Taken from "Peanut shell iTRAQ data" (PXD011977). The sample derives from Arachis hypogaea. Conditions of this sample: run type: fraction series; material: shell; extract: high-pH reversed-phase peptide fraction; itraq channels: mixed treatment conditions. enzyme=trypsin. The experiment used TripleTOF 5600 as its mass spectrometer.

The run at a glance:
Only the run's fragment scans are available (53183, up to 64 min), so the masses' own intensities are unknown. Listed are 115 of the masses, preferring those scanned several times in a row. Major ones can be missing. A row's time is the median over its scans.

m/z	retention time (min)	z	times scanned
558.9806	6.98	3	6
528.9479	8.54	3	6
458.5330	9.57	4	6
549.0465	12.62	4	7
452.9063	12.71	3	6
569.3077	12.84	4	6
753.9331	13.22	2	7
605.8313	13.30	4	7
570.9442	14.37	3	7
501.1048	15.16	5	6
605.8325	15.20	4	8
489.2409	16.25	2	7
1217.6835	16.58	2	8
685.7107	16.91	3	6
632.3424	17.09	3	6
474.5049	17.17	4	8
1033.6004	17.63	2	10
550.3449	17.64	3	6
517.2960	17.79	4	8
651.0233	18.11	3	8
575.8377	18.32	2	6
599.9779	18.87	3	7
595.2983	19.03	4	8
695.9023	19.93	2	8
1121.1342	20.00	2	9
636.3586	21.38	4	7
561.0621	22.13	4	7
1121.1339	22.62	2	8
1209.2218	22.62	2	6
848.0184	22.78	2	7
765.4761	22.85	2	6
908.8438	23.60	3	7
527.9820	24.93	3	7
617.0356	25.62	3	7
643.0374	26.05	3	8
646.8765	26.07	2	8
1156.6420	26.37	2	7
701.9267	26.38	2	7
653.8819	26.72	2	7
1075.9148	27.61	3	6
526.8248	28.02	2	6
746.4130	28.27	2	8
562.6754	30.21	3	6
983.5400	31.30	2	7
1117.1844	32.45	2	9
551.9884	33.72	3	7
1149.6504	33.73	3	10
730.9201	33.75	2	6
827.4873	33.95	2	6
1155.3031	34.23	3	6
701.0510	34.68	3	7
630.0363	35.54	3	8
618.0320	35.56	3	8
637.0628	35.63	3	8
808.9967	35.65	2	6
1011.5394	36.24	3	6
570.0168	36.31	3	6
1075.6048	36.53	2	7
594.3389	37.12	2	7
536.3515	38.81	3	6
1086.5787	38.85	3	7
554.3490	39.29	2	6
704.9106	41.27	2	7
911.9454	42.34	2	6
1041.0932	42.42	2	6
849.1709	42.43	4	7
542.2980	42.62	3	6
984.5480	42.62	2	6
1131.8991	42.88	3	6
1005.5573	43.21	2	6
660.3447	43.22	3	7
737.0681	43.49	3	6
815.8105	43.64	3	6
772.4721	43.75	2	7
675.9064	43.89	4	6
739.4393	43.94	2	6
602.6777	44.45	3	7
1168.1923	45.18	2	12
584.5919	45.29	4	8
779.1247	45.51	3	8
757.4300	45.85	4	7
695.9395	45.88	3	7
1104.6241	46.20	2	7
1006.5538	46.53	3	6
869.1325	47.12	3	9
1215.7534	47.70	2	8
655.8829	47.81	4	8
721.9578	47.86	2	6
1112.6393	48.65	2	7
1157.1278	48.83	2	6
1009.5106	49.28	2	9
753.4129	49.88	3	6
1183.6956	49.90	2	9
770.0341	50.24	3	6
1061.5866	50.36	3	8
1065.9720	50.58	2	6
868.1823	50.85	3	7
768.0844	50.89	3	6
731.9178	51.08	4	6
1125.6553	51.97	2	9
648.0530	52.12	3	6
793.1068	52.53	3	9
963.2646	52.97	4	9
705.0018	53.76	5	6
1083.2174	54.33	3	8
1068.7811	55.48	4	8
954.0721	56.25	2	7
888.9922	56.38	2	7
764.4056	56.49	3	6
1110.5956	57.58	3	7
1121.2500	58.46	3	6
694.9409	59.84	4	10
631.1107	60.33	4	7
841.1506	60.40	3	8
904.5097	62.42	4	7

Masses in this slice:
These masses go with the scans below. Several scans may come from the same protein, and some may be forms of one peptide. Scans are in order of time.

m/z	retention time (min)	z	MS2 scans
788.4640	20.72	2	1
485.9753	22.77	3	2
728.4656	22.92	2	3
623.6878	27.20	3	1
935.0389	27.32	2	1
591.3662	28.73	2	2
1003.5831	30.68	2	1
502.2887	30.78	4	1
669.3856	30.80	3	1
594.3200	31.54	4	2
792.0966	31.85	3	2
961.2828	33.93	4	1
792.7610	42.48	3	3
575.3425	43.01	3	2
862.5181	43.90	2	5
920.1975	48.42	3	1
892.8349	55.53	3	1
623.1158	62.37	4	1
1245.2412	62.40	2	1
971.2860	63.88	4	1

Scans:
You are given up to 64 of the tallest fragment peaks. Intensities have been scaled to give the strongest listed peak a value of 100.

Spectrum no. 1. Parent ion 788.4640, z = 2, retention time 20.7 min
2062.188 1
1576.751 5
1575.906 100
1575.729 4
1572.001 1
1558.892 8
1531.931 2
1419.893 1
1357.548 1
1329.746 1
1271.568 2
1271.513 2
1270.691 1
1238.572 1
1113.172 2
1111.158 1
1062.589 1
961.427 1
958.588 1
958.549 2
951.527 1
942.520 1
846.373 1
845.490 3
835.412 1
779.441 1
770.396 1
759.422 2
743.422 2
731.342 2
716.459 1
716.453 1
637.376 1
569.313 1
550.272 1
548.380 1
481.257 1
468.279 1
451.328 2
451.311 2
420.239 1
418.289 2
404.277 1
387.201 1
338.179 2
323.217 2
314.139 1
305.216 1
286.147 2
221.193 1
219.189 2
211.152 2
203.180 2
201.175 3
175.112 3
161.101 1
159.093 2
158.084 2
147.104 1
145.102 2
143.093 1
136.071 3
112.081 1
Assignment: RVNQAIYLLTTGAR
Certainty: low
Protein: Small ribosomal subunit protein uS7 domain-containing protein (Ahy_A02g004975, A0A445E5B5), if the peptide is right
Peaks accounted for: 569.313: b5 | 958.549: b8 +IYL | 637.376: b11²⁺ +LTT | 286.147: y3-NH3 | 387.201: y4-NH3 | 481.257: b4-NH3 | 779.441: parent-H2O²⁺ | 1575.906: parent

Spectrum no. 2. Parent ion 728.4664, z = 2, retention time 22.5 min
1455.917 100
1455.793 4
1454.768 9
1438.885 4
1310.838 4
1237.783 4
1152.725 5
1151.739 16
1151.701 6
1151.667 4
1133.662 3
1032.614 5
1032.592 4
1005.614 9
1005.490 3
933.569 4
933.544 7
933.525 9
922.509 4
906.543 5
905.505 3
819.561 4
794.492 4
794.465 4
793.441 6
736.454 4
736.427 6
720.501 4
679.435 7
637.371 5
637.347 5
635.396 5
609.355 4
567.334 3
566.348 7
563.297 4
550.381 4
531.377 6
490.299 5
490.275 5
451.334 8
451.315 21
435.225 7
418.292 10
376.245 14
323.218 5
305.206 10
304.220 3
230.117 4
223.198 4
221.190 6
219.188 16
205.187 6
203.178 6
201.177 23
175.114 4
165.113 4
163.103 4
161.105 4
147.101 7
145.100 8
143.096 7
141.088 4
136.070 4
Assignment: [iTRAQ8plex]-ANFVGLVK[iTRAQ8plex]
Certainty: very high
Protein: Inosine-5'-monophosphate dehydrogenase (Ahy_A02g006598, A0A445EAD2)
Peaks accounted for: 451.315: y1 +K[iTRAQ8plex] | 550.381: y2 +V | 720.501: y4 +GL | 819.561: y5 +V | 376.245: b1 +[iTRAQ8plex]-A | 490.299: b2 +N | 637.371: b3 +F | 736.427: b4 +V | 793.441: b5 +G | 906.543: b6 +L | 1005.614: b7 +V | 609.355: a3 | 1455.917: parent

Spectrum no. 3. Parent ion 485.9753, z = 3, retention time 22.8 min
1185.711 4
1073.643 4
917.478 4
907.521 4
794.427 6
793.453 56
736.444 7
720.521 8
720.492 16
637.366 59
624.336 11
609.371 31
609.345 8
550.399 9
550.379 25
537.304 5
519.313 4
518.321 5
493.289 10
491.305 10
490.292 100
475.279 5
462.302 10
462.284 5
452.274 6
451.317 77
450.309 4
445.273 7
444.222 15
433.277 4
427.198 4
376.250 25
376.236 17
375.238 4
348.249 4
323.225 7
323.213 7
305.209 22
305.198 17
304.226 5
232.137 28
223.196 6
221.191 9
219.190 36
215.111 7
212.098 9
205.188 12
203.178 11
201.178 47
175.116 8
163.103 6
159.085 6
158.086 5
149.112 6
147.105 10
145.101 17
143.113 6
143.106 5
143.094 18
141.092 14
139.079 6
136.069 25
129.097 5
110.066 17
Same neutral mass as scan 2, at another charge and at about the same time. Shared peaks include that scan's b1, b2, b3, b5, y1, y2 and y4.
Assignment: [iTRAQ8plex]-ANFVGLVK[iTRAQ8plex]
Certainty: very high
Protein: Inosine-5'-monophosphate dehydrogenase (Ahy_A02g006598, A0A445EAD2)
Peaks accounted for: 451.317: y1 +K[iTRAQ8plex] | 550.379: y2 +V | 720.492: y4 +GL | 376.250: b1 +[iTRAQ8plex]-A | 490.292: b2 +N | 637.366: b3 +F | 793.453: b5 +VG | 348.249: a1 | 462.302: a2 | 609.371: a3

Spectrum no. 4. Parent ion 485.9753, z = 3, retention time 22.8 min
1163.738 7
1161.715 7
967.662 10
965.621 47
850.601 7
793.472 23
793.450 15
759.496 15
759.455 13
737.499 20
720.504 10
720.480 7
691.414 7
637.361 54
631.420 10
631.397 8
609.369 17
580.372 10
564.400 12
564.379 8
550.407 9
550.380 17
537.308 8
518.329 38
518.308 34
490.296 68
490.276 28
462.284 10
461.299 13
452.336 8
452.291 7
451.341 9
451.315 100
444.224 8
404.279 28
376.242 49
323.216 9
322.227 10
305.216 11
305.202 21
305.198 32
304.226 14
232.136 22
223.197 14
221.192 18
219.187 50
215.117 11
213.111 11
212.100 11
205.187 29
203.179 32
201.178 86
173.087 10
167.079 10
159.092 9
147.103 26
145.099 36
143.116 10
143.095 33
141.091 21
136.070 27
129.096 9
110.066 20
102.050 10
The same precursor as scan 3 and at about the same time. The peaks in common include scan 3's b1, b2, b3, b5, y1, y2 and y4.
Assignment: [iTRAQ8plex]-ANFVGLVK[iTRAQ8plex]
Certainty: very high
Protein: Inosine-5'-monophosphate dehydrogenase (Ahy_A02g006598, A0A445EAD2)
Peaks accounted for: 451.315: y1 +K[iTRAQ8plex] | 550.380: y2 +V | 720.504: y4 +GL | 376.242: b1 +[iTRAQ8plex]-A | 490.296: b2 +N | 637.361: b3 +F | 793.450: b5 +VG | 609.369: a3

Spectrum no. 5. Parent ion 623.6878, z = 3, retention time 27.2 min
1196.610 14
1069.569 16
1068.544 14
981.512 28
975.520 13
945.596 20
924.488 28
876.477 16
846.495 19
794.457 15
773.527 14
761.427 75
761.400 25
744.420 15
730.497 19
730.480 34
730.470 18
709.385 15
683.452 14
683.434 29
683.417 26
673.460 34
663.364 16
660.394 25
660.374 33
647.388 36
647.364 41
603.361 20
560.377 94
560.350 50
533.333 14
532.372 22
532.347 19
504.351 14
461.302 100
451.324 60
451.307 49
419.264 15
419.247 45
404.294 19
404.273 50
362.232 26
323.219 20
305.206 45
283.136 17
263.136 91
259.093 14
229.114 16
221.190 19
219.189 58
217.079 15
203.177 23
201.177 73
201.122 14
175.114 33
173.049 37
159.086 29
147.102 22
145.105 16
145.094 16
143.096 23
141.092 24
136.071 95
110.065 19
Assignment: [iTRAQ8plex]-VGVLGASGYTGSEVLR
Certainty: very high
Protein: Semialdehyde dehydrogenase NAD-binding domain-containing protein (Ahy_A10g049498, A0A445B796)
Peaks accounted for: 603.361: y5 | 660.374: y6 +G | 761.427: y7 +T | 924.488: y8 +Y | 981.512: y9 +G | 1068.544: y10 +S | 1196.610: y12 +GA | 461.302: b2 +[iTRAQ8plex]-VG | 560.377: b3 +V | 673.460: b4 +L | 730.480: b5 +G

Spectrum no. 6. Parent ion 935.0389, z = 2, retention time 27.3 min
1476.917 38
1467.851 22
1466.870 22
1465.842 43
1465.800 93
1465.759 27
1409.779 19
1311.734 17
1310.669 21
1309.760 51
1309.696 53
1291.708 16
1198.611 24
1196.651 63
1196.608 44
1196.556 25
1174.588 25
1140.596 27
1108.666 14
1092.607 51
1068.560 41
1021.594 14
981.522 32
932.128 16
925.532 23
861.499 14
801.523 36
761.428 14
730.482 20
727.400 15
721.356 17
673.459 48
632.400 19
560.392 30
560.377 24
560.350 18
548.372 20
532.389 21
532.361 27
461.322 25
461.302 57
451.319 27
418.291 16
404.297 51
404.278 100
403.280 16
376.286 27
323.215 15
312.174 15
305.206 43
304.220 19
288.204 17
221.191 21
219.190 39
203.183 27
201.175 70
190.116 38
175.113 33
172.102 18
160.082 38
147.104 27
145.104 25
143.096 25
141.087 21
Same neutral mass as scan 5, at another charge and at about the same time. Shared peaks include that scan's b2, b3, b4, b5, y7, y9, y10 and y12.
Assignment: [iTRAQ8plex]-VGVLGASGYTGSEVLR
Certainty: very high
Protein: Semialdehyde dehydrogenase NAD-binding domain-containing protein (Ahy_A10g049498, A0A445B796)
Peaks accounted for: 288.204: y2 +LR | 761.428: y7 | 981.522: y9 +GY | 1068.560: y10 +S | 1196.608: y12 +GA | 1309.696: y13 +L | 1465.759: y15 +GV | 404.278: b1 +[iTRAQ8plex]-V | 461.302: b2 +G | 560.377: b3 +V | 673.459: b4 +L | 730.482: b5 +G | 801.523: b6 +A | 376.286: a1 | 532.389: a3

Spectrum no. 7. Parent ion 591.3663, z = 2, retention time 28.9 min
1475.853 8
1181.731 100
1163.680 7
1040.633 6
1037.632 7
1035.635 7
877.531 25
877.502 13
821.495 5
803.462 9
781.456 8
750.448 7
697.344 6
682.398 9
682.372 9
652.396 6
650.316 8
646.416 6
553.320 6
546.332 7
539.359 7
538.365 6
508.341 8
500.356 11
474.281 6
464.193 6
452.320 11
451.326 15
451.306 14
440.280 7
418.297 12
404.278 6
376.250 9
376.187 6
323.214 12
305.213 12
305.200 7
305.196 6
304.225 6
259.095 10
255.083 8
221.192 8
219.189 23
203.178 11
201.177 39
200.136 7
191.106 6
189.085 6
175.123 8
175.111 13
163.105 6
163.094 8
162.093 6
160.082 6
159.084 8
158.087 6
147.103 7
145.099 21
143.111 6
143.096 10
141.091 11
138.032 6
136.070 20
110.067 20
Assignment: [iTRAQ8plex]-TFEVLLR
Certainty: high
Protein: tRNA (adenine(58)-N(1))-methyltransferase (Ahy_B03g066332, A0A445A3T1)
Peaks accounted for: 500.356: y4 | 553.320: b2 +[iTRAQ8plex]-TF | 682.372: b3 +E | 305.213: whole tag

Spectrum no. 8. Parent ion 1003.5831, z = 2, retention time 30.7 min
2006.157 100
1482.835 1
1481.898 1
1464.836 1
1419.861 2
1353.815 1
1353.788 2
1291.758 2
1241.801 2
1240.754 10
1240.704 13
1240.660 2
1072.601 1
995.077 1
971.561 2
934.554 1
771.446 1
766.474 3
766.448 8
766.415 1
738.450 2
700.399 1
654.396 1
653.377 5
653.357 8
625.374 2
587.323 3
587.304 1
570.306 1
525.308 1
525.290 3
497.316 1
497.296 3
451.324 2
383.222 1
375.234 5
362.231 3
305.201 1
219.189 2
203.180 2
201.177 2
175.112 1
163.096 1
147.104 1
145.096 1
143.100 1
Assignment: [iTRAQ8plex]-GYQLPATVTALPDVTR
Certainty: very high
Protein: Uncharacterized protein (Ahy_B03g062947, A0A444ZVV0)
Peaks accounted for: 375.234: y3 +VTR | 587.323: y5 +PD | 700.399: y6 +L | 771.446: y7 +A | 971.561: y9 +VT | 1072.601: y10 +T | 1240.704: y12 +PA | 1353.788: y13 +L | 362.231: b1 +[iTRAQ8plex]-G | 525.290: b2 +Y | 653.357: b3 +Q | 766.448: b4 +L | 1464.836: y14-NH3 | 497.296: a2 | 625.374: a3 | 738.450: a4

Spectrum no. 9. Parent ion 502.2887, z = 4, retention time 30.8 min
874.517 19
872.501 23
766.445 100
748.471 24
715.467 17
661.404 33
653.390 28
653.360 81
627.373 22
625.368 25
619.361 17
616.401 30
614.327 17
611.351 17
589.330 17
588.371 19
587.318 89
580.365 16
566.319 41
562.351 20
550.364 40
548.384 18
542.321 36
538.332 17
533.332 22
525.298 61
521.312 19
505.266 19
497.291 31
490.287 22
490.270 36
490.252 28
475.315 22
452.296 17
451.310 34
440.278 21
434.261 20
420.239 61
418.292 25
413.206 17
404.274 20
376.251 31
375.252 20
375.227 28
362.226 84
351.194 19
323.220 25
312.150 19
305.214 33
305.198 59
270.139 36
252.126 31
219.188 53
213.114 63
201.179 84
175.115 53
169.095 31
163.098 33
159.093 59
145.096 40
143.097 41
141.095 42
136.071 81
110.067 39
The same neutral mass as scan 8, in a different charge state and at about the same time. Recurring here: that scan's b2, b3, b4 and y5.
Assignment: [iTRAQ8plex]-GYQLPATVTALPDVTR
Certainty: high
Protein: Uncharacterized protein (Ahy_B03g062947, A0A444ZVV0)
Peaks accounted for: 490.270: y4 | 587.318: y5 +P | 872.501: y8 +TAL | 525.298: b2 +[iTRAQ8plex]-GY | 653.360: b3 +Q | 766.445: b4 +L | 625.368: a3 | 305.214: whole tag

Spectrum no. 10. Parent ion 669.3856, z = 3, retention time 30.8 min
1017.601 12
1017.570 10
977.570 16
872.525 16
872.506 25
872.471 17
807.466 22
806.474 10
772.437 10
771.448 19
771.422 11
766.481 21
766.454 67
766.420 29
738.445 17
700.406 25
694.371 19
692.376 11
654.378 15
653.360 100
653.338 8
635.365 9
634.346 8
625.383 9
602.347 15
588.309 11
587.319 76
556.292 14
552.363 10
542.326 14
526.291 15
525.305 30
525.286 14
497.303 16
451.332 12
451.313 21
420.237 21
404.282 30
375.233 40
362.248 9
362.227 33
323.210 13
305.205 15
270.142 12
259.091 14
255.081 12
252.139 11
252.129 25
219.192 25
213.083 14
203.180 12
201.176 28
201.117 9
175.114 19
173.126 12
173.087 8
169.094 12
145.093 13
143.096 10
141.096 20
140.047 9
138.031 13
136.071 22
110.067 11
Same neutral mass as scan 9, at another charge and at about the same time. Recurring here: that scan's b2, b3, b4 and y5.
Assignment: [iTRAQ8plex]-GYQLPATVTALPDVTR
Certainty: very high
Protein: Uncharacterized protein (Ahy_B03g062947, A0A444ZVV0)
Peaks accounted for: 375.233: y3 +VTR | 587.319: y5 +PD | 700.406: y6 +L | 771.448: y7 +A | 872.471: y8 +T | 525.305: b2 +[iTRAQ8plex]-GY | 653.360: b3 +Q | 766.454: b4 +L | 1017.570: b7-H2O | 497.303: a2

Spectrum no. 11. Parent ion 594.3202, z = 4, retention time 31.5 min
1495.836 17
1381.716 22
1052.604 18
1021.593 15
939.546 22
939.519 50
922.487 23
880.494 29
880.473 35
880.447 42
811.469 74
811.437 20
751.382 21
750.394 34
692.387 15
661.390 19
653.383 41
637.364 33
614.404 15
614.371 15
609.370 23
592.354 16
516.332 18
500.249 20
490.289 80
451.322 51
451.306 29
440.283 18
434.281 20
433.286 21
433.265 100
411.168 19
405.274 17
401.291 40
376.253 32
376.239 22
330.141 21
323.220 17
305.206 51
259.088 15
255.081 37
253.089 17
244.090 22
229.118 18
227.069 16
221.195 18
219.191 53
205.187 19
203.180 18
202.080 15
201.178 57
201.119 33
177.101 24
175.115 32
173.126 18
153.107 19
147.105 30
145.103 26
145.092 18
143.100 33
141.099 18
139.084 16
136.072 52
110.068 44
Assignment: [iTRAQ8plex]-QGFQDIGANSLQSAHDLLR
Certainty: very high
Protein: Inosine-5'-monophosphate dehydrogenase (Ahy_A02g006598, A0A445EAD2)
Peaks accounted for: 401.291: y3 +LLR | 653.383: y5 +HD | 811.437: y7 +SA | 939.519: y8 +Q | 1052.604: y9 +L | 1381.716: y13 | 433.265: b1 +[iTRAQ8plex]-Q | 490.289: b2 +G | 637.364: b3 +F | 880.447: b5 +QD | 922.487: y8-NH3 | 405.274: a1 | 609.370: a3 | 330.141: int(GANS)

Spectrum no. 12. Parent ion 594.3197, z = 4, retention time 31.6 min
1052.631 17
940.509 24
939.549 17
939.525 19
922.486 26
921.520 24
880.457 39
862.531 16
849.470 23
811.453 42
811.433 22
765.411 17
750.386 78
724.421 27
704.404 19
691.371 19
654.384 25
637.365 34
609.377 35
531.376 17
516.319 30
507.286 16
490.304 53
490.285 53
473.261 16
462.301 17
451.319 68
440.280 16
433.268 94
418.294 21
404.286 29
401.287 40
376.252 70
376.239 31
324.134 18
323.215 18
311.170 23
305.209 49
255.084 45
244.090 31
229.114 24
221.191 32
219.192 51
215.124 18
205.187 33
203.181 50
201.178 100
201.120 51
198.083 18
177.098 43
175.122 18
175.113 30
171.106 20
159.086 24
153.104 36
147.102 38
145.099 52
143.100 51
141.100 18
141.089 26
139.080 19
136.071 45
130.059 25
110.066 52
Same precursor as scan 11 and at about the same time. Recurring here: scan 11's b1, b2, b3, b5, y3, y7 and y8.
Assignment: [iTRAQ8plex]-QGFQDIGANSLQSAHDLLR
Certainty: very high
Protein: Inosine-5'-monophosphate dehydrogenase (Ahy_A02g006598, A0A445EAD2)
Peaks accounted for: 175.122: y1 +R | 401.287: y3 +LL | 516.319: y4 +D | 724.421: y6 +AH | 811.433: y7 +S | 939.525: y8 +Q | 691.371: y13²⁺ | 433.268: b1 +[iTRAQ8plex]-Q | 490.285: b2 +G | 637.365: b3 +F | 765.411: b4 +Q | 880.457: b5 +D | 922.486: y8-NH3 | 473.261: b2-NH3 | 462.301: a2 | 609.377: a3 | 324.134: int(AHD)

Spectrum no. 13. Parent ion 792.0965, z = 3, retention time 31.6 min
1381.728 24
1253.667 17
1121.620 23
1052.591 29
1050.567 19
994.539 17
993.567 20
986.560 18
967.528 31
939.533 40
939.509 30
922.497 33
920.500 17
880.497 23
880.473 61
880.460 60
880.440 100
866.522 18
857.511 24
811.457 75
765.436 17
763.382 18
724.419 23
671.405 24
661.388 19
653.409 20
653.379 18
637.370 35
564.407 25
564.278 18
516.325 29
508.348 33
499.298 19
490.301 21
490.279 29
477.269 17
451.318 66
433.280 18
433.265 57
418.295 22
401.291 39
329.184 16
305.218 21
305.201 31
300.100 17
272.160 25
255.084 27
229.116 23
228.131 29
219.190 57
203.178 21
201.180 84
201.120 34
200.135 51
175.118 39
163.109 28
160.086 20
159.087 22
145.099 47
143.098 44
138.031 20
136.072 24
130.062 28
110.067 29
Same neutral mass as scan 11, at another charge and at about the same time. The peaks in common include scan 11's b2, b3, b5, y3, y5, y8, y9 and y13.
Assignment: [iTRAQ8plex]-QGFQDIGANSLQSAHDLLR
Certainty: very high
Protein: Inosine-5'-monophosphate dehydrogenase (Ahy_A02g006598, A0A445EAD2)
Peaks accounted for: 175.118: y1 +R | 401.291: y3 +LL | 516.325: y4 +D | 653.379: y5 +H | 724.419: y6 +A | 811.457: y7 +S | 939.509: y8 +Q | 1052.591: y9 +L | 1253.667: y11 +NS | 1381.728: y13 +GA | 433.265: b1 +[iTRAQ8plex]-Q | 490.301: b2 +G | 637.370: b3 +F | 765.436: b4 +Q | 880.440: b5 +D | 1050.567: b7 +IG | 499.298: y4-NH3 | 922.497: y8-NH3 | 1121.620: y10-H2O | 329.184: int(SLQ) | 305.218: whole tag

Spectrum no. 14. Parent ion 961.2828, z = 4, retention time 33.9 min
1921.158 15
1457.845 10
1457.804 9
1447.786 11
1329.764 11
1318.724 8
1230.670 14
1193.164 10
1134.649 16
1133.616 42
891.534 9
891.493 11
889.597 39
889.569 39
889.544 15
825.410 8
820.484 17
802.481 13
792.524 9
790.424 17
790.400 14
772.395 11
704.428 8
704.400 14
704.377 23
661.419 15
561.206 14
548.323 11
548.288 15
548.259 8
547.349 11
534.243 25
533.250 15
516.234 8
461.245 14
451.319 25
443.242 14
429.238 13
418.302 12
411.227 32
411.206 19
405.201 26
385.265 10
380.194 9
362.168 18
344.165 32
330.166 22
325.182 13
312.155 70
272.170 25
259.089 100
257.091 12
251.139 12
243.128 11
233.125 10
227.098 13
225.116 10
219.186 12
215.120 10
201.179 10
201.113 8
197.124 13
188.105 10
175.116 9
Assignment: [iTRAQ8plex]-IEVSSPSEPVQPESSPEVVSEVQVEPEVLK[iTRAQ8plex]
Certainty: high
Protein: Protein MAINTENANCE OF PSII UNDER HIGH LIGHT 1 (Ahy_A08g040587, A0A445C0B7)
Peaks accounted for: 792.524: y4 | 1193.164: y19²⁺ | 418.302: b1 +[iTRAQ8plex]-I | 547.349: b2 +E | 820.484: b5 +VSS | 1133.616: b8 +PSE | 1230.670: b9 +P | 1457.804: b11 +VQ

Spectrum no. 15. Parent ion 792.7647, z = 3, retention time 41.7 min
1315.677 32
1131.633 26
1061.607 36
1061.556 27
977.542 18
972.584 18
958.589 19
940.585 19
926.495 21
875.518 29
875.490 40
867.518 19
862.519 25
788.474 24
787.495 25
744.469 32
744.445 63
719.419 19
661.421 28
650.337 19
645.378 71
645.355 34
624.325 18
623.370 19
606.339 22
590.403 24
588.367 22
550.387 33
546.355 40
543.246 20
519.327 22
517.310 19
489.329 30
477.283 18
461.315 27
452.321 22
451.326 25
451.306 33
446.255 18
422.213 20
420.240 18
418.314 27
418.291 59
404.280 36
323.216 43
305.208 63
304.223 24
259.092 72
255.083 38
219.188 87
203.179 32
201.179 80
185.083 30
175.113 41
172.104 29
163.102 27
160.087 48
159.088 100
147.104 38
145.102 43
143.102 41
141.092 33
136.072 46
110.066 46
Assignment: [iTRAQ8plex]-LAGPGSVGADGEWMVGAAIGTR
Certainty: high
Protein: a variant or close relative of Inosine-5'-monophosphate dehydrogenase (Ahy_A02g006598, A0A445EAD2)
Peaks accounted for: 517.310: y5 | 645.378: y7 +GA | 744.445: y8 +V | 875.490: y9 +M | 1061.556: y10 +W | 624.325: y12²⁺ +GE | 418.291: b1 +[iTRAQ8plex]-L | 489.329: b2 +A | 546.355: b3 +G | 1315.677: b12

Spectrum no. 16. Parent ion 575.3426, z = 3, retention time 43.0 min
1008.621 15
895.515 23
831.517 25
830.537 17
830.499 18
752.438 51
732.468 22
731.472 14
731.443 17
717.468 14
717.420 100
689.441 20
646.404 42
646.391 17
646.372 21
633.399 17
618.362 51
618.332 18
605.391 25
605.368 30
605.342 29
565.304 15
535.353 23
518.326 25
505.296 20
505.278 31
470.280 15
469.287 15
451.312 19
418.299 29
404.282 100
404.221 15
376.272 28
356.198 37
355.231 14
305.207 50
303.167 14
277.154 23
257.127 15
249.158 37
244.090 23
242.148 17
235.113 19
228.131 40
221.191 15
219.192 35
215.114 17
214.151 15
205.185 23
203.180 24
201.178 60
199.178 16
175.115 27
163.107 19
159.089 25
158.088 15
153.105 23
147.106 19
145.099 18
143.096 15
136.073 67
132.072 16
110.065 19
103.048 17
Assignment: [iTRAQ8plex]-VNQAIYLLTTGAR
Certainty: very high
Protein: Small ribosomal subunit protein uS7 domain-containing protein (Ahy_A02g004975, A0A445E5B5)
Peaks accounted for: 175.115: y1 +R | 404.221: y4 +TGA | 505.278: y5 +T | 618.362: y6 +L | 731.443: y7 +L | 404.282: b1 +[iTRAQ8plex]-V | 518.326: b2 +N | 646.391: b3 +Q | 717.420: b4 +A | 830.499: b5 +I

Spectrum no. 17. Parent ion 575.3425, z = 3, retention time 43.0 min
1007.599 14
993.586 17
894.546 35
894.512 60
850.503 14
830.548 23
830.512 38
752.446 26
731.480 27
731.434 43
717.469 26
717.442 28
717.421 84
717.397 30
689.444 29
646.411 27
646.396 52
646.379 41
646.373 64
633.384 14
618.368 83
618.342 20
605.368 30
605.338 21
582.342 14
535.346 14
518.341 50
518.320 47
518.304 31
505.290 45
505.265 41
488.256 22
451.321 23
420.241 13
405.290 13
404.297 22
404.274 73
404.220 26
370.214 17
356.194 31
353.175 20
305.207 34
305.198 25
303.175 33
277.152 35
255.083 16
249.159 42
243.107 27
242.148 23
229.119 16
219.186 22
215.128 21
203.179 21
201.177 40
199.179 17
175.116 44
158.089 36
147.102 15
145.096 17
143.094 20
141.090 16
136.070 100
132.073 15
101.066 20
The same precursor as scan 16 and at about the same time. Shared peaks include scan 16's b3, b4, b5, y1, y4, y5, y6 and y7.
Assignment: [iTRAQ8plex]-VNQAIYLLTTGAR
Certainty: very high
Protein: Small ribosomal subunit protein uS7 domain-containing protein (Ahy_A02g004975, A0A445E5B5)
Peaks accounted for: 175.116: y1 +R | 303.175: y3 +GA | 404.220: y4 +T | 505.265: y5 +T | 618.368: y6 +L | 731.434: y7 +L | 894.512: y8 +Y | 1007.599: y9 +I | 404.274: b1 +[iTRAQ8plex]-V | 518.320: b2 +N | 646.379: b3 +Q | 717.421: b4 +A | 830.512: b5 +I | 993.586: b6 +Y | 158.089: y1-NH3

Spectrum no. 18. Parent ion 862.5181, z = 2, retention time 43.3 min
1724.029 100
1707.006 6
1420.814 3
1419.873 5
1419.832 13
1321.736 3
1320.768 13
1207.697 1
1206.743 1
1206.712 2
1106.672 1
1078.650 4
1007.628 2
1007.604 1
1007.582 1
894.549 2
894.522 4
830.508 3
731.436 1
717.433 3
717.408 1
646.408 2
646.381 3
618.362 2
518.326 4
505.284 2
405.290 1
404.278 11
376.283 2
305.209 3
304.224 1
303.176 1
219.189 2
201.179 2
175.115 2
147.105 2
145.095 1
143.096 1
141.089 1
Same neutral mass as scan 16, at another charge and at about the same time. Recurring here: that scan's b1, b2, b3, b4, b5, y1, y6 and y7.
Assignment: [iTRAQ8plex]-VNQAIYLLTTGAR
Certainty: very high
Protein: Small ribosomal subunit protein uS7 domain-containing protein (Ahy_A02g004975, A0A445E5B5)
Peaks accounted for: 175.115: y1 +R | 303.176: y3 +GA | 618.362: y6 +LTT | 731.436: y7 +L | 1007.582: y9 +IY | 404.278: b1 +[iTRAQ8plex]-V | 518.326: b2 +N | 646.381: b3 +Q | 717.408: b4 +A | 830.508: b5 +I | 1106.672: b7 +YL | 1320.768: b9 +LT | 376.283: a1 | 1078.650: a7 | 305.209: whole tag

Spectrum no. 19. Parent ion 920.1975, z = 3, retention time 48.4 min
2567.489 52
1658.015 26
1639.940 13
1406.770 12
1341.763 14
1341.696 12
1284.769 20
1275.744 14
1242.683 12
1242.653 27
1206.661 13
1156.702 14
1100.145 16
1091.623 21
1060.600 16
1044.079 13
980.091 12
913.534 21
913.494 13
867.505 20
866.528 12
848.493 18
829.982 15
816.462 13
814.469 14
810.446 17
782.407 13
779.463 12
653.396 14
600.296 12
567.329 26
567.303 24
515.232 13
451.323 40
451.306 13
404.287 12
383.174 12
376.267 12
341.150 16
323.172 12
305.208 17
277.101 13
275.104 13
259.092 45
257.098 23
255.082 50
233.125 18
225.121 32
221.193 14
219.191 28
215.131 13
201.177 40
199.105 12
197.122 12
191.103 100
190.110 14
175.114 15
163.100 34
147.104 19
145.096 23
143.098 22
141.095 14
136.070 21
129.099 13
Assignment: none found

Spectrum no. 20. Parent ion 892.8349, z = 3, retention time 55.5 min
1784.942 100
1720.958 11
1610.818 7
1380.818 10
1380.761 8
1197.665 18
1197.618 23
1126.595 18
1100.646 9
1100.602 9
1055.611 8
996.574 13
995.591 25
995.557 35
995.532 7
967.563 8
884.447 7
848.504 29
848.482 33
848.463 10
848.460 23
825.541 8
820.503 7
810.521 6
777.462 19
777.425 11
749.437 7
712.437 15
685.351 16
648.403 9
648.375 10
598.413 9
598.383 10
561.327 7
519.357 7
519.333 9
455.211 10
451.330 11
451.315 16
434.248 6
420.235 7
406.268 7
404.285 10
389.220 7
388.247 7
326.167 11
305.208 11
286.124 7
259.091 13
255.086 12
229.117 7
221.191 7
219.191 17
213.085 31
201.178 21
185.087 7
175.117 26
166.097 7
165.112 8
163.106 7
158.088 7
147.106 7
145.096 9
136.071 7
Assignment: [iTRAQ8plex]-TLEEAFMAVPDLETLNFK[iTRAQ8plex]
Certainty: very high
Protein: Heme-binding-like protein (Ahy_A06g028207, A0A445CQI3)
Peaks accounted for: 451.315: y1 +K[iTRAQ8plex] | 598.383: y2 +F | 712.437: y3 +N | 1055.611: y6 +ETL | 1380.761: y9 +PDL | 406.268: b1 +[iTRAQ8plex]-T | 648.375: b3 +LE | 777.425: b4 +E | 848.463: b5 +A | 995.532: b6 +F | 1126.595: b7 +M | 1197.618: b8 +A | 749.437: a4

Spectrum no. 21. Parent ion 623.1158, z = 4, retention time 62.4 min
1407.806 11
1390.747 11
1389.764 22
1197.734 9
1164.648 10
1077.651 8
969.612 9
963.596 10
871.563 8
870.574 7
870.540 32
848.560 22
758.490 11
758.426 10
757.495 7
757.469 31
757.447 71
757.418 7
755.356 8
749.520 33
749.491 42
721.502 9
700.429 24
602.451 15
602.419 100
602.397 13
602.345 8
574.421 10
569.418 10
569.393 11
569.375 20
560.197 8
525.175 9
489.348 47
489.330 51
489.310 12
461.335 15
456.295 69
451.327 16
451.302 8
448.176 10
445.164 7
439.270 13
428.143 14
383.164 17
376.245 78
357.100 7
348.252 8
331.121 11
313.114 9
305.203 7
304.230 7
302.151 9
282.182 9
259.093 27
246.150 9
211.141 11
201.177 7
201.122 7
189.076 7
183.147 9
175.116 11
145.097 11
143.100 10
Assignment: [iTRAQ8plex]-ALLFVDNSGADIVLGMLPLAR
Certainty: very high
Protein: Pantothenate kinase 2 (Ahy_B10g105304, A0A444X7N7)
Peaks accounted for: 175.116: y1 +R | 456.295: y4 +PLA | 569.375: y5 +L | 700.429: y6 +M | 757.447: y7 +G | 870.540: y8 +L | 376.245: b1 +[iTRAQ8plex]-A | 489.330: b2 +L | 602.419: b3 +L | 749.491: b4 +F | 848.560: b5 +V | 963.596: b6 +D | 1164.648: b8 +NS | 439.270: y4-NH3 | 348.252: a1 | 461.335: a2 | 574.421: a3 | 282.182: int(PLA)

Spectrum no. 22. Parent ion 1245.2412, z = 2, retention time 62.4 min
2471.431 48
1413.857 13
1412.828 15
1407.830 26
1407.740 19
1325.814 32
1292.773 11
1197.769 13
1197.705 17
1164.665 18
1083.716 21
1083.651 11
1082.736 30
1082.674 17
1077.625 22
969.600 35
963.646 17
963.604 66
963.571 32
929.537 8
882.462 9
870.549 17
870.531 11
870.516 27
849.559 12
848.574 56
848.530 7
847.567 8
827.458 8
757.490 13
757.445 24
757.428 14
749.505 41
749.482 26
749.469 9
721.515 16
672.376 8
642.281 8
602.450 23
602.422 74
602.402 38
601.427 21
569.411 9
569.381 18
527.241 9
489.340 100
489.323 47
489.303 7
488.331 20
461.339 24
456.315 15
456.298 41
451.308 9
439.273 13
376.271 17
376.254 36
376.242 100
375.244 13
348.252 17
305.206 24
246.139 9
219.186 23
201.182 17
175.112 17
The same neutral mass as scan 21, at another charge and at about the same time. The peaks in common include that scan's b2, b3, b4, b5, b8, y4, y5 and y7.
Assignment: [iTRAQ8plex]-ALLFVDNSGADIVLGMLPLAR
Certainty: very high
Protein: Pantothenate kinase 2 (Ahy_B10g105304, A0A444X7N7)
Peaks accounted for: 456.298: y4 | 569.381: y5 +L | 757.445: y7 +GM | 870.516: y8 +L | 969.600: y9 +V | 1082.674: y10 +I | 1197.705: y11 +D | 1412.828: y14 +SGA | 376.254: b1 +[iTRAQ8plex]-A | 489.340: b2 +L | 602.422: b3 +L | 749.482: b4 +F | 848.574: b5 +V | 963.571: b6 +D | 1077.625: b7 +N | 1164.665: b8 +S | 1407.740: b11 +GAD | 439.273: y4-NH3 | 348.252: a1 | 461.339: a2

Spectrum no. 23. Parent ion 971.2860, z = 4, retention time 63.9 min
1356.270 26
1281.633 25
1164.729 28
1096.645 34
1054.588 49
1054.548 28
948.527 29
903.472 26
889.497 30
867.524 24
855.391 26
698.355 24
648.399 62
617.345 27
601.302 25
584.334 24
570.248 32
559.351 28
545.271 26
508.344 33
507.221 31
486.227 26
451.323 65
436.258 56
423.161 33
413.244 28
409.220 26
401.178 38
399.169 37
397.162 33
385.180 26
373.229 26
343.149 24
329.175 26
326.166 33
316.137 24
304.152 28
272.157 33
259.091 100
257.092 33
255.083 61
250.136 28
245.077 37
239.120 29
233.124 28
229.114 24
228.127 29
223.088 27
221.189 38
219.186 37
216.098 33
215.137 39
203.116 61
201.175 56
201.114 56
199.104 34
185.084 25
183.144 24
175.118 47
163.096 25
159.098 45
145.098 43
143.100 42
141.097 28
Assignment: no peptide assigned

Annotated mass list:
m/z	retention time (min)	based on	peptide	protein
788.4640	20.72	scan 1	RVNQAIYLLTTGAR (uncertain)	Small ribosomal subunit protein uS7 domain-containing protein (A0A445E5B5), if the peptide is right
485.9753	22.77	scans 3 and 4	[iTRAQ8plex]-ANFVGLVK[iTRAQ8plex]	Inosine-5'-monophosphate dehydrogenase (A0A445EAD2)
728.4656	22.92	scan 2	[iTRAQ8plex]-ANFVGLVK[iTRAQ8plex]	Inosine-5'-monophosphate dehydrogenase (A0A445EAD2)
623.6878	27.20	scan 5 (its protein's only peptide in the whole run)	[iTRAQ8plex]-VGVLGASGYTGSEVLR	Semialdehyde dehydrogenase NAD-binding domain-containing protein (A0A445B796) (rests on one peptide)
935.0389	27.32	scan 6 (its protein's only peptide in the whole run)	[iTRAQ8plex]-VGVLGASGYTGSEVLR	Semialdehyde dehydrogenase NAD-binding domain-containing protein (A0A445B796) (rests on one peptide)
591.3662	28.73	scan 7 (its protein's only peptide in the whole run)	[iTRAQ8plex]-TFEVLLR	tRNA (adenine(58)-N(1))-methyltransferase (A0A445A3T1) (rests on one peptide)
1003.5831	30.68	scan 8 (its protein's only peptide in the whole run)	[iTRAQ8plex]-GYQLPATVTALPDVTR	Uncharacterized protein (A0A444ZVV0) (rests on one peptide)
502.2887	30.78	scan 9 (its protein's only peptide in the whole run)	[iTRAQ8plex]-GYQLPATVTALPDVTR	Uncharacterized protein (A0A444ZVV0) (rests on one peptide)
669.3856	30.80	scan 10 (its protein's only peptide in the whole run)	[iTRAQ8plex]-GYQLPATVTALPDVTR	Uncharacterized protein (A0A444ZVV0) (rests on one peptide)
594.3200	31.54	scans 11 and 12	[iTRAQ8plex]-QGFQDIGANSLQSAHDLLR	Inosine-5'-monophosphate dehydrogenase (A0A445EAD2)
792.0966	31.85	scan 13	[iTRAQ8plex]-QGFQDIGANSLQSAHDLLR	Inosine-5'-monophosphate dehydrogenase (A0A445EAD2)
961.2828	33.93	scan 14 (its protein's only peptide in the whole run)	[iTRAQ8plex]-IEVSSPSEPVQPESSPEVVSEVQVEPEVLK[iTRAQ8plex]	Protein MAINTENANCE OF PSII UNDER HIGH LIGHT 1 (A0A445C0B7) (rests on one peptide)
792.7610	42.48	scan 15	[iTRAQ8plex]-LAGPGSVGADGEWMVGAAIGTR	a variant or close relative of Inosine-5'-monophosphate dehydrogenase (A0A445EAD2)
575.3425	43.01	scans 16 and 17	[iTRAQ8plex]-VNQAIYLLTTGAR	Small ribosomal subunit protein uS7 domain-containing protein (A0A445E5B5)
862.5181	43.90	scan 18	[iTRAQ8plex]-VNQAIYLLTTGAR	Small ribosomal subunit protein uS7 domain-containing protein (A0A445E5B5)
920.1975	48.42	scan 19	unknown	-
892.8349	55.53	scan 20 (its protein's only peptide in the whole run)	[iTRAQ8plex]-TLEEAFMAVPDLETLNFK[iTRAQ8plex]	Heme-binding-like protein (A0A445CQI3) (rests on one peptide)
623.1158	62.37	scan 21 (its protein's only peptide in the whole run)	[iTRAQ8plex]-ALLFVDNSGADIVLGMLPLAR	Pantothenate kinase 2 (A0A444X7N7) (rests on one peptide)
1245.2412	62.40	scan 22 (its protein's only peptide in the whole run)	[iTRAQ8plex]-ALLFVDNSGADIVLGMLPLAR	Pantothenate kinase 2 (A0A444X7N7) (rests on one peptide)
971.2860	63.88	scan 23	unknown	-

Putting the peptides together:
- Scans 2, 3, 4, 11, 12, 13 and 15: 3 peptides of Inosine-5'-monophosphate dehydrogenase (Ahy_A02g006598, A0A445EAD2) or of its close relatives.